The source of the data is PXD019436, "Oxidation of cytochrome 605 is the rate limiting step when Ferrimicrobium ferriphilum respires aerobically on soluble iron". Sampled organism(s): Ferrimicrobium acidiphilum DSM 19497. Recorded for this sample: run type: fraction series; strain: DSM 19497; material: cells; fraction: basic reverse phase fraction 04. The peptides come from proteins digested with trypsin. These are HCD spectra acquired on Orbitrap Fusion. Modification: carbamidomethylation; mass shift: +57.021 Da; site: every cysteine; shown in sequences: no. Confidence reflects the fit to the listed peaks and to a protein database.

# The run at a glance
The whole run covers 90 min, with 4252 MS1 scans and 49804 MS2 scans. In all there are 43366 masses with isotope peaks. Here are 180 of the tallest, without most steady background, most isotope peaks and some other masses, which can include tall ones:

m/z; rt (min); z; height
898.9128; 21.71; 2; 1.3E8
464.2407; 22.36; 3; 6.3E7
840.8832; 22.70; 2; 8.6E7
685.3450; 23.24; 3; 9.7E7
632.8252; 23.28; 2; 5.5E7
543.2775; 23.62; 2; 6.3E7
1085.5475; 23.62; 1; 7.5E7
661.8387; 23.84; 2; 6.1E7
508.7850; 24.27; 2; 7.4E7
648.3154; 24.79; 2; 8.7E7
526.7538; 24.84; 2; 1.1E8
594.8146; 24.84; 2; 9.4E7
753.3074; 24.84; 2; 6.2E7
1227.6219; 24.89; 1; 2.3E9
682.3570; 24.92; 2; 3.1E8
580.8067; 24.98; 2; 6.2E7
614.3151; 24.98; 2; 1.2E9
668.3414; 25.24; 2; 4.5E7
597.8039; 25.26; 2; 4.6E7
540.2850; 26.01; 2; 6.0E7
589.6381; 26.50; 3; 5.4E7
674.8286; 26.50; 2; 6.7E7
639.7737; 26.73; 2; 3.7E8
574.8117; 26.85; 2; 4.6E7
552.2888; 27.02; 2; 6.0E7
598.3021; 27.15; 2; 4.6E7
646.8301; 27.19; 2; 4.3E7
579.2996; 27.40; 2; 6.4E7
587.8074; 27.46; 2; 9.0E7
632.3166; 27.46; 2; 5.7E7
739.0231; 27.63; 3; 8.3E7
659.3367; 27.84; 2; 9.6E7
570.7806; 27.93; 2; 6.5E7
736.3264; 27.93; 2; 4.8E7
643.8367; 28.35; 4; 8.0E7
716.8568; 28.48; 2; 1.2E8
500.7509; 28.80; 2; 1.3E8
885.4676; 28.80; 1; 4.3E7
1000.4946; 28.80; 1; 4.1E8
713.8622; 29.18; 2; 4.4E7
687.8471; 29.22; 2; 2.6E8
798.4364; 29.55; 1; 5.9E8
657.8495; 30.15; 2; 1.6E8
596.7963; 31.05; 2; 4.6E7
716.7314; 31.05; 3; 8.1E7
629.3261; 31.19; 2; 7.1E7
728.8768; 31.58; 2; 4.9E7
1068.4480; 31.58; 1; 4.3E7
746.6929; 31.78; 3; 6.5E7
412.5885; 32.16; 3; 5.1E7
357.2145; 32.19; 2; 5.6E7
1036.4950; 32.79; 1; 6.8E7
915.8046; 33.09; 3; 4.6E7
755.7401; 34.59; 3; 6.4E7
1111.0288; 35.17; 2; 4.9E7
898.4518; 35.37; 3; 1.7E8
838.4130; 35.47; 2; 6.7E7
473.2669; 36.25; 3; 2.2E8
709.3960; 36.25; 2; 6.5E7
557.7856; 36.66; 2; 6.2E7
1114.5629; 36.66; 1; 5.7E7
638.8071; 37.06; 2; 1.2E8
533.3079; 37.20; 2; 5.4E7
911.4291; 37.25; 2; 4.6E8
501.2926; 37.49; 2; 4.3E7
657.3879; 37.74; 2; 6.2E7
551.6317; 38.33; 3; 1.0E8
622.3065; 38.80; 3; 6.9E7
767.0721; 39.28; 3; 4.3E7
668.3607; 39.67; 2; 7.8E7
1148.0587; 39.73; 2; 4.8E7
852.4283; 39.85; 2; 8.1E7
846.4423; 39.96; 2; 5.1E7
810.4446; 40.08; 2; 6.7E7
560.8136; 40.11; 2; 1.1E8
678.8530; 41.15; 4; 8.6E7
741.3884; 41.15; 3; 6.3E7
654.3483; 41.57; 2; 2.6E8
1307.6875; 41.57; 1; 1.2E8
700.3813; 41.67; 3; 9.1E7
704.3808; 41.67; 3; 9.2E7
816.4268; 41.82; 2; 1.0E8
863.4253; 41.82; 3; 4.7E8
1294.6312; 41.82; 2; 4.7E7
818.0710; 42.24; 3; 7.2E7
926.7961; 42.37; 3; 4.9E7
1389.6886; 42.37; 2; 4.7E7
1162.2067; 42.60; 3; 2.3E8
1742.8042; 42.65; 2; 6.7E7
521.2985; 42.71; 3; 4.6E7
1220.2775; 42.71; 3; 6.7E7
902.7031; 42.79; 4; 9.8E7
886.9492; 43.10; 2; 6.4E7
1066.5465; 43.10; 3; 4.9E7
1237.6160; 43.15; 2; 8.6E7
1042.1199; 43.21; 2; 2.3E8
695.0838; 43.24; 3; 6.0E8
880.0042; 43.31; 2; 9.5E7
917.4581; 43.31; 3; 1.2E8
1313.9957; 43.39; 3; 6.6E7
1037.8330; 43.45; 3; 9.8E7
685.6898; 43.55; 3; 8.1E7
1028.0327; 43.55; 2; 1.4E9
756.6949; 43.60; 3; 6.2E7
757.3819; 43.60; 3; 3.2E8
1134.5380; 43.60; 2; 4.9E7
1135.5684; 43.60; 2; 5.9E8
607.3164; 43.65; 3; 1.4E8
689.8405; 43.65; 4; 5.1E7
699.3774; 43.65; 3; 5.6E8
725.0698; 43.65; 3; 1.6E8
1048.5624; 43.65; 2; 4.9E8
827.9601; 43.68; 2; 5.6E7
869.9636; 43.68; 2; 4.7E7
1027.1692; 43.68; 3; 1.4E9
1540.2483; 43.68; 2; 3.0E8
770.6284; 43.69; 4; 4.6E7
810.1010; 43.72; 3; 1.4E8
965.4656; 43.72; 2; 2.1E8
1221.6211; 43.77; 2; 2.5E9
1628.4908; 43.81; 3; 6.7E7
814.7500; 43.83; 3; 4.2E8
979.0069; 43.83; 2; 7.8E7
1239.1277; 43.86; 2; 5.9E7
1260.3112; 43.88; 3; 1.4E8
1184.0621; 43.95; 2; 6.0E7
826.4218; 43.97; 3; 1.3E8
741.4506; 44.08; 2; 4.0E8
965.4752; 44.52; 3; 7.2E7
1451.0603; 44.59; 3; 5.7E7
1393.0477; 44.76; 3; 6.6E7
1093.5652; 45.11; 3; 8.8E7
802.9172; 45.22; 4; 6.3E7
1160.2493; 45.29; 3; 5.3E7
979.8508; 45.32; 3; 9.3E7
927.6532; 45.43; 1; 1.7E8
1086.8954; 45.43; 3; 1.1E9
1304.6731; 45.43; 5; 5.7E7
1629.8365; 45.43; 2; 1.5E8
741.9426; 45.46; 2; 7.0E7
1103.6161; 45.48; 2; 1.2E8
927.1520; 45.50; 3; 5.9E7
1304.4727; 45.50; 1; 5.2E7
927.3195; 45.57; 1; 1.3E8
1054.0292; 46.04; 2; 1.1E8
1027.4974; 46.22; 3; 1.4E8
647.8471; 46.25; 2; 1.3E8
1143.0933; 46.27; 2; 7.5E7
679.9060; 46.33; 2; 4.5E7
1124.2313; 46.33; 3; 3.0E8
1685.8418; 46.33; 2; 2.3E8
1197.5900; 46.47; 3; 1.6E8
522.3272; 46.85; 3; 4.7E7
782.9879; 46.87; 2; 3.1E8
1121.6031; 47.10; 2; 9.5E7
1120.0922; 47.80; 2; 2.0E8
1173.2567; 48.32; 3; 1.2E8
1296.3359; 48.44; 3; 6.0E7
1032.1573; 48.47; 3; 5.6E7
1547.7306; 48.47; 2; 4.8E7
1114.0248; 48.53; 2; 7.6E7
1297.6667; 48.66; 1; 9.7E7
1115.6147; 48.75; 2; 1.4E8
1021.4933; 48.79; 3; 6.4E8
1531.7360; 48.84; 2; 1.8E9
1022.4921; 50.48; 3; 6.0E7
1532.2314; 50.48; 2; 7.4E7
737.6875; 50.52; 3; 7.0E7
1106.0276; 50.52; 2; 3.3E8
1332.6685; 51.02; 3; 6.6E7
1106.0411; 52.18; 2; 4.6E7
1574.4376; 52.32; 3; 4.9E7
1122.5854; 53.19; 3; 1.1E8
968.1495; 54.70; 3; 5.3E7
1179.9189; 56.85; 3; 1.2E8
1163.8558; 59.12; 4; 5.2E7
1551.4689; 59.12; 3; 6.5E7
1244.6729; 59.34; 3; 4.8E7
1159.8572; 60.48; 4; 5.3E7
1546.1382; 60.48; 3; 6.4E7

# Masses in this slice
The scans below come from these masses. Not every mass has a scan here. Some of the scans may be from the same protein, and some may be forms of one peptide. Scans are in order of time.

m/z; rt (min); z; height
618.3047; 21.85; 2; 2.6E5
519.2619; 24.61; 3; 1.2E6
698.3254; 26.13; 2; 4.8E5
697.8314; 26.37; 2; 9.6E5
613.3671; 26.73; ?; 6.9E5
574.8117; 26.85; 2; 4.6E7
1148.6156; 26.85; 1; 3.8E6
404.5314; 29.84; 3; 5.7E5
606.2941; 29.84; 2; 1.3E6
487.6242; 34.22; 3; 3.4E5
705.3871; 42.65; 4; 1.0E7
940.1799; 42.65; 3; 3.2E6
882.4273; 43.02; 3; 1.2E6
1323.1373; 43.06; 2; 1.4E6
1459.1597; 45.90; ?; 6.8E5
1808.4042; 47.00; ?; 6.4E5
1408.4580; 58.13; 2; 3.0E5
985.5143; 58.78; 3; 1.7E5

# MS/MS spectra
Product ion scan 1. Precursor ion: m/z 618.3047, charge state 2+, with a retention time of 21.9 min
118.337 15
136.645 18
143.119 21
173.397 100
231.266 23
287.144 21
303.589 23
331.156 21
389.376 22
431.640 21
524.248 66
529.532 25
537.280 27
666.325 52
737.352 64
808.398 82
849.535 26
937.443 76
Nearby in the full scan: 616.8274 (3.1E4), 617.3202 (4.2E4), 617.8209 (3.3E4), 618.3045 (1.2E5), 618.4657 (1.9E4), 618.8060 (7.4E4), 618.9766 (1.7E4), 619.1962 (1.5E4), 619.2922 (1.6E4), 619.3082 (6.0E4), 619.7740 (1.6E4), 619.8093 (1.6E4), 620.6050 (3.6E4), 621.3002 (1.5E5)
Peak annotations:
y8 808.398
y9 937.443
y10-H2O^2+ 524.248
y7 737.352
y6 666.325
y5 537.280
a2 143.119
Best hit: AVQEAAEYAGAR
Confidence in the match: good
Source protein: Cell shape-determining protein MreB (mreB1, A0A0D8FY42)

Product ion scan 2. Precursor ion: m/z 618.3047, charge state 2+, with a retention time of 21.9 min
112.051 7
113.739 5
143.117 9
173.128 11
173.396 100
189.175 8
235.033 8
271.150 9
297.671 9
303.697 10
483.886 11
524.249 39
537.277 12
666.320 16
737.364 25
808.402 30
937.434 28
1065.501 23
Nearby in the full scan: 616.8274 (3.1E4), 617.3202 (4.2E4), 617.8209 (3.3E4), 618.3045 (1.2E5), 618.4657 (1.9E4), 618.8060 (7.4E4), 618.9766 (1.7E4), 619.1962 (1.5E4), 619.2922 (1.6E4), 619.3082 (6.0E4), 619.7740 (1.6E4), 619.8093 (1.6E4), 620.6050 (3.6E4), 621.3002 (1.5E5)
Same precursor as scan 1 and at about the same time. The peaks in common include scan 1's y5, y6, y7, y8 and y9.
Peak annotations:
y10-H2O^2+ 524.249
y8 808.402
y9 937.434
y7 737.364
y10 1065.501
y6 666.320
y5 537.277
a2 143.117
Best hit: AVQEAAEYAGAR
Confidence in the match: firm
Source protein: Cell shape-determining protein MreB (mreB1, A0A0D8FY42)

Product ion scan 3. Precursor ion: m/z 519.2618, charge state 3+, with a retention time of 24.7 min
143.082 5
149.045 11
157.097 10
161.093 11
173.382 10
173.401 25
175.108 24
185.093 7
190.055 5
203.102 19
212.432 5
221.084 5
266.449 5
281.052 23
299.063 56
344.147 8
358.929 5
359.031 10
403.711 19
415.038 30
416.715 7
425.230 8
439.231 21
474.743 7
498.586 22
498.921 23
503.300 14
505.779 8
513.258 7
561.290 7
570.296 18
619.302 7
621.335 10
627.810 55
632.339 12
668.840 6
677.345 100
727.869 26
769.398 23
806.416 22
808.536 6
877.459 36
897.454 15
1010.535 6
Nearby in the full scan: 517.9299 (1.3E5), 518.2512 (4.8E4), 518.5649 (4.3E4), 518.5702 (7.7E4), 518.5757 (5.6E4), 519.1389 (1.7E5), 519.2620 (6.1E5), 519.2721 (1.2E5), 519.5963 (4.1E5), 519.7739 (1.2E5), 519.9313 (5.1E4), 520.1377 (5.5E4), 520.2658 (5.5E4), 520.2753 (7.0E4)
Peak annotations:
y11^2+ 677.345
y10^2+ 627.810
y12^2+ 727.869
a2 175.108
y6 769.398
b2 203.102
y9^2+ 570.296
y7 897.454
y4 503.300
y5 632.339
y8^2+ 505.779
internal VDE 344.147
y10-NH3^2+ 619.302
b2-H2O 185.093
y9-H2O^2+ 561.290
prec-H2O^3+ 513.258
y8 1010.535
Best hit: TTVDEIQHESLQR
Confidence in the match: firm
Source protein: Electron transfer flavoprotein small subunit (acrB, A0A0D8FYD4)

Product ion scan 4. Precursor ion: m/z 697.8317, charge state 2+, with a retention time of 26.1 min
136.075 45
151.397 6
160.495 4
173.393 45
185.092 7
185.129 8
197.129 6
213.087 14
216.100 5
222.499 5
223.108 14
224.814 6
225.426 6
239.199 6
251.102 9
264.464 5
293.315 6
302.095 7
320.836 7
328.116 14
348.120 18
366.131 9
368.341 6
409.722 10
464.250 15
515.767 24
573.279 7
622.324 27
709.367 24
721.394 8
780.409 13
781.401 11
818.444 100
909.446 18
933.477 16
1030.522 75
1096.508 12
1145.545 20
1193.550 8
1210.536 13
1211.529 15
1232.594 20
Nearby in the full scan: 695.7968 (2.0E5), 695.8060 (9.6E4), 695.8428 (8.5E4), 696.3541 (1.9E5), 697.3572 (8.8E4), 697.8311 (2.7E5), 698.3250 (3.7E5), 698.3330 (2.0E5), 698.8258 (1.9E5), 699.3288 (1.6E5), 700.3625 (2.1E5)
Peak annotations:
y8 818.444
imm. Y 136.075
y6 622.324
b3-H2O 348.120
y4 464.250
a2 223.108
y8^2+ 409.722
b2 251.102
b3 366.131
y7 721.394
internal GTG 216.100
Best hit: YSDPNPVGTGPYK
Confidence in the match: firm
Source protein: Nickel-binding periplasmic protein (nikA, A0A0D8FT76)

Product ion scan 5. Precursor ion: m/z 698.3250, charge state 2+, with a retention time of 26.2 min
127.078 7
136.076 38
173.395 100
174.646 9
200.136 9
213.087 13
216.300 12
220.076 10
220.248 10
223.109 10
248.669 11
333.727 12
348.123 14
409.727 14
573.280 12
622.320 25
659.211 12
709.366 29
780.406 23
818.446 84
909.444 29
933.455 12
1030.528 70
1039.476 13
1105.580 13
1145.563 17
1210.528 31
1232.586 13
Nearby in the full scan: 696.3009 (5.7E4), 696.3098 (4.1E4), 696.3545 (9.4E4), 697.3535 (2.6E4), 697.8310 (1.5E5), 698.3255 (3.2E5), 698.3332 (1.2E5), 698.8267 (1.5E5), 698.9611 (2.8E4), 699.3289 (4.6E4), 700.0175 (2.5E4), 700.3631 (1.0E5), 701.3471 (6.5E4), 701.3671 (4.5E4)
Relative to scan 4, this peptide measures about 0.99 Da heavier. Recurring here: that scan's y6, y8 and y8^2+.
Peak annotations:
y8 818.446
y10 1030.528
imm. Y 136.076
y6 622.320
y11 1145.563
y8^2+ 409.727
b3-H2O 348.123
internal DP 213.087
y12 1232.586
y11^2+ 573.280
a2 223.109
Best hit: YSDPN[Deamidated]PVGTGPYK
Confidence in the match: firm
Source protein: Nickel-binding periplasmic protein (nikA, A0A0D8FT76)

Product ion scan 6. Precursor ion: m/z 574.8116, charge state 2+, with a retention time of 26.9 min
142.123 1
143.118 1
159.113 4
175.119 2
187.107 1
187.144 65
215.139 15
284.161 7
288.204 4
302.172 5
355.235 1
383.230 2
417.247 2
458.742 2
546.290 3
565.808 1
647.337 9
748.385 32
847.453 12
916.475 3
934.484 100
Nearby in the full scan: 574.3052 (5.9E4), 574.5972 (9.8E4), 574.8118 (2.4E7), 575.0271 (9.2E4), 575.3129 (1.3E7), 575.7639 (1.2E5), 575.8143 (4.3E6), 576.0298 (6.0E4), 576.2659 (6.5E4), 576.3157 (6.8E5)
Peak annotations:
y8 934.484
a2 187.144
y6 748.385
b2 215.139
y7 847.453
y5 647.337
b3-H2O 284.161
b3 302.172
internal SV-CO 159.113
y2 288.204
y4 546.290
y8-H2O 916.475
b4-H2O 383.230
y1 175.119
y3 417.247
y8-H2O^2+ 458.742
internal SV 187.107
prec-H2O^2+ 565.808
Best hit: TISVTTEEIR
Confidence in the match: firm
Source protein: Cell shape-determining protein MreB (mreB1, A0A0D8FY42)

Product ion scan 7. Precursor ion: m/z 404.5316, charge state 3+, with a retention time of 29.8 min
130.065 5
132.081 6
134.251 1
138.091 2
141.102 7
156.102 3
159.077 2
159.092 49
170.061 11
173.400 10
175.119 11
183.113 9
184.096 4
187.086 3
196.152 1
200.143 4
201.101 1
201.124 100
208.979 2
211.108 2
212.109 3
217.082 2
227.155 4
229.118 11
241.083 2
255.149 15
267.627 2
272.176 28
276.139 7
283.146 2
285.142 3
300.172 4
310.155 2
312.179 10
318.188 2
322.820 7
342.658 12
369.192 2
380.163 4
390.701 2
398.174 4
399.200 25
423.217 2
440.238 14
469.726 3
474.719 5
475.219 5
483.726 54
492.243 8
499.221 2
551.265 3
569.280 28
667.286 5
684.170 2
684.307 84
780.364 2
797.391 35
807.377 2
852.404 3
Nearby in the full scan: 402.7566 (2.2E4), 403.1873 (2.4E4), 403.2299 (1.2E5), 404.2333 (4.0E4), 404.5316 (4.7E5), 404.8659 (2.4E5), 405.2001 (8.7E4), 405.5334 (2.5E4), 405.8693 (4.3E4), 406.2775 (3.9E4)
Peak annotations:
a2 201.124
y5 684.307
y7-NH3^2+ 483.726
imm. W 159.092
y6 797.391
internal LW-CO 272.176
y4 569.280
y6^2+ 399.200
y3 440.238
y5^2+ 342.658
y1 175.119
b2 229.118
y2 312.179
y7^2+ 492.243
y4-H2O^2+ 276.139
y5-NH3 667.286
internal LW 300.172
y3-NH3^2+ 212.109
y4-H2O 551.265
y4^2+ 285.142
y6-NH3 780.364
b2-H2O 211.108
Best hit: DLWLDEQHR
Confidence in the match: firm
Source protein: DinB superfamily protein (FEAC_18290, A0A0D8FW37)

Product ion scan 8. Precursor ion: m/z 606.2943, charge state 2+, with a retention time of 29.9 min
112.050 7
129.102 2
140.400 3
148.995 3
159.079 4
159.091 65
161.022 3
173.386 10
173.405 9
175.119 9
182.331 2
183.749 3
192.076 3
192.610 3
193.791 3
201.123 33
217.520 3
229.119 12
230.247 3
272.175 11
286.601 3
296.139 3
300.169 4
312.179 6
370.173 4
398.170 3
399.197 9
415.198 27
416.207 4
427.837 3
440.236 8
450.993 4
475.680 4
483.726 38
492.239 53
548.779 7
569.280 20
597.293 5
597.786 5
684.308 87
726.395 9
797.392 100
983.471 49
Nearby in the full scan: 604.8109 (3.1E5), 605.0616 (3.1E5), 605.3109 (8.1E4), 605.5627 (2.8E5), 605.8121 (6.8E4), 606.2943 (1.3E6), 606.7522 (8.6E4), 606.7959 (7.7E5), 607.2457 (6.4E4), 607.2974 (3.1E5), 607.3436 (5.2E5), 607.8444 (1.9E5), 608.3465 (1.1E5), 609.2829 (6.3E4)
Same neutral mass as scan 7, at another charge and at about the same time. Recurring here: that scan's y1, y2, y3, y4, y5, y6, y6^2+ and y7^2+.
Peak annotations:
y6 797.392
y5 684.308
imm. W 159.091
y7^2+ 492.239
y7 983.471
y7-NH3^2+ 483.726
a2 201.123
b3 415.198
y4 569.280
b2 229.119
internal LW-CO 272.175
y1 175.119
y6^2+ 399.197
y3 440.236
y8^2+ 548.779
y2 312.179
prec-H2O^2+ 597.293
prec-NH3^2+ 597.786
internal LW 300.169
Best hit: DLWLDEQHR
Confidence in the match: firm
Source protein: DinB superfamily protein (FEAC_18290, A0A0D8FW37)

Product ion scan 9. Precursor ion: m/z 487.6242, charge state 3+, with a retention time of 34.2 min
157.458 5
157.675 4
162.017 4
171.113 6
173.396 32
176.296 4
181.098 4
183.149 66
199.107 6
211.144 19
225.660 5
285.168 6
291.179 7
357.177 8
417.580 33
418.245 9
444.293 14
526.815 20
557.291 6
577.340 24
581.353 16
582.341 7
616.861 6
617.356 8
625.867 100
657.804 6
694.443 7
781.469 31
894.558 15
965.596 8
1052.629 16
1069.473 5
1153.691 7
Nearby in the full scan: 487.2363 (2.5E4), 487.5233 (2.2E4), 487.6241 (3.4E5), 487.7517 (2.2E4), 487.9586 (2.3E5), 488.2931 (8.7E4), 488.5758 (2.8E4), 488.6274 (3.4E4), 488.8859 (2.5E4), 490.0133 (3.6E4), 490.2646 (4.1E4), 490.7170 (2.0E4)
Peak annotations:
y12^2+ 625.867
a2 183.149
y12^3+ 417.580
y7 781.469
y11^2+ 577.340
y10^2+ 526.815
b2 211.144
y5 581.353
y10 1052.629
y8 894.558
y4 444.293
internal PTSA 357.177
y9 965.596
y12-NH3^2+ 617.356
y11 1153.691
y6 694.443
y5^2+ 291.179
y12-H2O^2+ 616.861
internal GL 171.113
internal PT 199.107
internal PTSALS 557.291
internal PT-H2O 181.098
Best hit: PIPTSALSLHGLVR
Confidence in the match: firm
Source protein: DinB superfamily protein (FEAC_18290, A0A0D8FW37)

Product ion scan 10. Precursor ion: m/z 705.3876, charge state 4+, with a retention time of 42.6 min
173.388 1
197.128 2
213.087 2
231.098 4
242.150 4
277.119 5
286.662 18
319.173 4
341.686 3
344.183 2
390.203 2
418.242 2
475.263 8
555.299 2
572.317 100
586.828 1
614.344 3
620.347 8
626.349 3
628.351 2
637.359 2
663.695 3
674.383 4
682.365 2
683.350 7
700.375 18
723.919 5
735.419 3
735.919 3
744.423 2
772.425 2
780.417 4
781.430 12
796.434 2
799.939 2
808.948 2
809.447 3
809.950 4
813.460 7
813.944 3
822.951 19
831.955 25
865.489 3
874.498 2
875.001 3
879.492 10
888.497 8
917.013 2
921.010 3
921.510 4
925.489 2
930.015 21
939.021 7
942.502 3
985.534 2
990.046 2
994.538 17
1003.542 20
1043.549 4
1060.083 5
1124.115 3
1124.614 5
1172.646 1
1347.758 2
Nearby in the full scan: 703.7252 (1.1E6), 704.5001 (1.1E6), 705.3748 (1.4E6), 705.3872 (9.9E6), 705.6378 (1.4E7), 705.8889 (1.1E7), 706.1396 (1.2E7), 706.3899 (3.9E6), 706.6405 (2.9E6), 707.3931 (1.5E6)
Peak annotations:
y6 572.317
b14^2+ 831.955
b16-H2O^2+ 930.015
b17^2+ 1003.542
b14-H2O^2+ 822.951
y7 700.375
y6^2+ 286.662
b17-H2O^2+ 994.538
b13^2+ 781.430
b15-H2O^2+ 879.492
b15^2+ 888.497
y5 475.263
b16^2+ 939.021
y8 813.460
y7-NH3 683.350
b19^2+ 13C 1124.614
b18^2+ 1060.083
b2 277.119
b12^2+ 723.919
b6 780.417
y10 1043.549
y3 319.173
internal LQ 242.150
internal TE 231.098
b11^2+ 674.383
b19^2+ 1124.115
y9 942.502
b16^3+ 626.349
y7-H2O^2+ 341.686
b13-H2O^2+ 772.425
y8-NH3 796.434
y4 418.242
b3 390.203
y7-H2O 682.365
internal TE-H2O 213.087
b11 1347.758
internal ITE 344.183
b20^2+ 1172.646
Best hit: EFIPHRPPFLLVDTITELQPGVSGR
Confidence in the match: firm
Source protein: 3-hydroxyacyl-[acyl-carrier-protein] dehydratase FabZ (fabZ, A0A0D8FR67)

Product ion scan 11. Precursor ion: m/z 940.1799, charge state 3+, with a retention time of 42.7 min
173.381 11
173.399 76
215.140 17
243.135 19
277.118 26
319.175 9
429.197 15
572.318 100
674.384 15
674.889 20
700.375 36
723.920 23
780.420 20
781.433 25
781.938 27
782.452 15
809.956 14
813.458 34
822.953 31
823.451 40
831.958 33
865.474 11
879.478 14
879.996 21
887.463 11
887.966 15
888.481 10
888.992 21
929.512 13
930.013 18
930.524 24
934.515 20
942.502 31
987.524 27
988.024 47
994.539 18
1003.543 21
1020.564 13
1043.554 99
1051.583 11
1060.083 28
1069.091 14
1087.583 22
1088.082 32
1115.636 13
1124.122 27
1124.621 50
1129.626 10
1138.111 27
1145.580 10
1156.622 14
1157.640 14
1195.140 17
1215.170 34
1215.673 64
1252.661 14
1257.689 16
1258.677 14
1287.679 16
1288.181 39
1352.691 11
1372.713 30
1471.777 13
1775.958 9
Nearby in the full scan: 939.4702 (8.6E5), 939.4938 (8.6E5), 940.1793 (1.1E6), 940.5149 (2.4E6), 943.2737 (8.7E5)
The same neutral mass as scan 10, at another charge and at about the same time. Recurring here: that scan's b18^2+, b19^2+, y3, y6, y7, y8, y9 and y10.
Peak annotations:
y6 572.318
y10 1043.554
y22^2+ 13C 1215.673
b19^2+ 13C 1124.621
b14-NH3^2+ 823.451
y7 700.375
y22^2+ 1215.170
y8 813.458
b14^2+ 831.958
b14-H2O^2+ 822.953
y9 942.502
y13 1372.713
b18^2+ 1060.083
b13^2+ 13C 781.938
b19^2+ 1124.122
b2 277.118
b13^2+ 781.433
b12^2+ 723.920
b15-NH3^2+ 879.996
b17^2+ 1003.543
b6 780.420
prec-NH3^3+ 934.515
b11^2+ 13C 674.889
internal EL 243.135
b17-H2O^2+ 994.539
b16-H2O^2+ 930.013
internal TI 215.140
y12 1257.689
b11^2+ 674.384
y11 1156.622
y21-H2O^2+ 1157.640
y14 1471.777
b18-NH3^2+ 1051.583
y3 319.175
Best hit: EFIPHRPPFLLVDTITELQPGVSGR
Confidence in the match: firm
Source protein: 3-hydroxyacyl-[acyl-carrier-protein] dehydratase FabZ (fabZ, A0A0D8FR67)

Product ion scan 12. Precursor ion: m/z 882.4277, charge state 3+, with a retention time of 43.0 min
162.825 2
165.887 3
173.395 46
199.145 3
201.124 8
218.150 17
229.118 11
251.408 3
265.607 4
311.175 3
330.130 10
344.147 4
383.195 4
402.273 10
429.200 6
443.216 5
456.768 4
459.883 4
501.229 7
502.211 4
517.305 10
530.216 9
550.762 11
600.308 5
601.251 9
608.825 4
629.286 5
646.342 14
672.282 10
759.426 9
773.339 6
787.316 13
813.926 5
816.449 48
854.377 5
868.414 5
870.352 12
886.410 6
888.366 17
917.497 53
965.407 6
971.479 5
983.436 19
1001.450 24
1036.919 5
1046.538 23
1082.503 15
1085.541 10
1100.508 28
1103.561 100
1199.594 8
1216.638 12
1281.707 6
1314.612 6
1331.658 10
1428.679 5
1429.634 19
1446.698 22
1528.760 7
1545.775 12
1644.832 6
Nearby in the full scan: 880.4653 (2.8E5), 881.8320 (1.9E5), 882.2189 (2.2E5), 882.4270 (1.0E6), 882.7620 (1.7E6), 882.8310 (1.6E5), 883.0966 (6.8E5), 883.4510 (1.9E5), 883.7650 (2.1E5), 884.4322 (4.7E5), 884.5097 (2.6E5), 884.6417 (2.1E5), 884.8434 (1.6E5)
Peak annotations:
y11 1103.561
y9 917.497
y8 816.449
b11 1100.508
b10 1001.450
y10 1046.538
y14 1446.698
b10-H2O 983.436
b14 1429.634
b9 888.366
y2 218.150
b11-H2O 1082.503
y6 646.342
b8 787.316
b9-H2O 870.352
y15 1545.775
y12 1216.638
b2 229.118
internal VDD 330.130
y11-H2O 1085.541
y4 402.273
y13 1331.658
b7 672.282
y5 517.305
b6 601.251
y7 759.426
b5 530.216
a2 201.124
b12 1199.594
y15-NH3 1528.760
internal VVDD 429.200
b13 1314.612
y16 1644.832
y16-H2O^2+ 813.926
y12-NH3^2+ 600.308
y14-H2O 1428.679
internal VDDL 443.216
y12^2+ 608.825
b3 344.147
internal VV 199.145
Best hit: VEDDAAADTIVVDDLGETGLEDAIAK
Confidence in the match: firm
Source protein: 30S ribosomal protein S1 (rpsA, A0A0D8FSJ1)

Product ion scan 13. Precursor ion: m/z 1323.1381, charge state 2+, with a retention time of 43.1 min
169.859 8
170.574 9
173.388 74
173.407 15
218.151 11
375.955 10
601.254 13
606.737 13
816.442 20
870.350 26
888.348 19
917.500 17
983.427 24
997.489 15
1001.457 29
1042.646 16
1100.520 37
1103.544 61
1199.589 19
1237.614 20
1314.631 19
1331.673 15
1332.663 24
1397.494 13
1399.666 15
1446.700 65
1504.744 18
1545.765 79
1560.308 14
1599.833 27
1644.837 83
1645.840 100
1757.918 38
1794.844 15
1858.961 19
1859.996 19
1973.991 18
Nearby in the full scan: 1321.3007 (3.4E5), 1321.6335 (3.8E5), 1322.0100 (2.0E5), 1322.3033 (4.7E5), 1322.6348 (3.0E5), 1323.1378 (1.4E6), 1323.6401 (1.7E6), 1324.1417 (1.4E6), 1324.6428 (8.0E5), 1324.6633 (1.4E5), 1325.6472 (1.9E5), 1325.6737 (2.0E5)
The same neutral mass as scan 12, at another charge and at about the same time. Recurring here: scan 12's y2, y8, y9, y11, y13, y14, y15 and y16.
Peak annotations:
y16 13C 1645.840
y16 1644.837
y15 1545.765
y14 1446.700
y11 1103.544
y17 1757.918
b11 1100.520
b10 1001.457
b9-H2O 870.350
b10-H2O 983.427
y8 816.442
y18 1858.961
b12 1199.589
b9 888.348
b13 1314.631
y19 1973.991
y9 917.500
y13 1331.673
b6 601.254
y2 218.151
Best hit: VEDDAAADTIVVDDLGETGLEDAIAK
Confidence in the match: good
Source protein: 30S ribosomal protein S1 (rpsA, A0A0D8FSJ1)

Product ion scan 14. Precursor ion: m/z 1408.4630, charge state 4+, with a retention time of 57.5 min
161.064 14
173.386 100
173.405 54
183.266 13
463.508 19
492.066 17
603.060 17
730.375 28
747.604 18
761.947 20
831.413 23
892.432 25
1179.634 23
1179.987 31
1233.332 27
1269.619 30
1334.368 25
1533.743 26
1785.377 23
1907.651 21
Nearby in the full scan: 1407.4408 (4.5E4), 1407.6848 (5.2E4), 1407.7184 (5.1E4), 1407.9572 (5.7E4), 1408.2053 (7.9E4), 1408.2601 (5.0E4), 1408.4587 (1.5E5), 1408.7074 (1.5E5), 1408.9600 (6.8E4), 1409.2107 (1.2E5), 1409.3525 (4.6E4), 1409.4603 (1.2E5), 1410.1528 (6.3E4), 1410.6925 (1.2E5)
Peak annotations: none
Best hit: no reliable match

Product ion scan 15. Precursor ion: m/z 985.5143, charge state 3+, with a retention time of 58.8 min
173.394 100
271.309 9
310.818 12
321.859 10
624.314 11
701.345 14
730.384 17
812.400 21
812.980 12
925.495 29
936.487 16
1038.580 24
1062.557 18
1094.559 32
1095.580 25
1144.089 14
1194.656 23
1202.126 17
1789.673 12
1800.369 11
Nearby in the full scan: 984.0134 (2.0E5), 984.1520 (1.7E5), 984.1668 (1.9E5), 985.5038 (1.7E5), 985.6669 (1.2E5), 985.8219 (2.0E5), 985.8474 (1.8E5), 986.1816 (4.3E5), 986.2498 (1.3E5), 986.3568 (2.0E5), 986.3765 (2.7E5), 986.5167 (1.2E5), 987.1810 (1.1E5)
Peak annotations:
y7 925.495
y8 1038.580
y10 1194.656
y6 812.400
b8 936.487
b11^2+ 624.314
Best hit: LNHEIEVTPDVLAEEAGVLLQSFFQR
Confidence in the match: tentative
Source protein: tRNA-specific adenosine deaminase (tadA, A0A0D8FV58), if the peptide is right

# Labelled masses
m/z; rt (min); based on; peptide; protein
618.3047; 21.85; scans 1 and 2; AVQEAAEYAGAR; mreB1
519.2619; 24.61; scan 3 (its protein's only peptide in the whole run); TTVDEIQHESLQR; acrB (rests on one peptide)
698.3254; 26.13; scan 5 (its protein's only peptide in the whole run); YSDPN[Deamidated]PVGTGPYK; nikA (rests on one peptide)
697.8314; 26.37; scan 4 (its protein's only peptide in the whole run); YSDPNPVGTGPYK; nikA (rests on one peptide)
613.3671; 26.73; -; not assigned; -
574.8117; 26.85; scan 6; TISVTTEEIR; mreB1
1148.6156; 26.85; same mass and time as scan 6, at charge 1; TISVTTEEIR; mreB1
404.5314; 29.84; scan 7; DLWLDEQHR; DinB superfamily protein (A0A0D8FW37)
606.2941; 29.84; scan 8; DLWLDEQHR; DinB superfamily protein (A0A0D8FW37)
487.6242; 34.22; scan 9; PIPTSALSLHGLVR; DinB superfamily protein (A0A0D8FW37)
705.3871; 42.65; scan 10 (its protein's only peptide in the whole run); EFIPHRPPFLLVDTITELQPGVSGR; fabZ (rests on one peptide)
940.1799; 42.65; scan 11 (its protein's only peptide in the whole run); EFIPHRPPFLLVDTITELQPGVSGR; fabZ (rests on one peptide)
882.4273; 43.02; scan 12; VEDDAAADTIVVDDLGETGLEDAIAK; rpsA
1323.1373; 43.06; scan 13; VEDDAAADTIVVDDLGETGLEDAIAK; rpsA
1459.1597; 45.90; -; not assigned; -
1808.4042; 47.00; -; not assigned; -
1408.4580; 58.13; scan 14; not assigned; -
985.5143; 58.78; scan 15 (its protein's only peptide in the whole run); LNHEIEVTPDVLAEEAGVLLQSFFQR (uncertain); tadA, if the peptide is right (rests on one peptide)

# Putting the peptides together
- Scans 1, 2 and 6: 2 peptides of Cell shape-determining protein MreB (mreB1, A0A0D8FY42). These scans cover residues 119-130 and 243-252 of its 343 residues.
- Scans 7, 8 and 9: 2 peptides of DinB superfamily protein (FEAC_18290, A0A0D8FW37). These scans cover residues 50-63 and 111-119 of its 173 residues.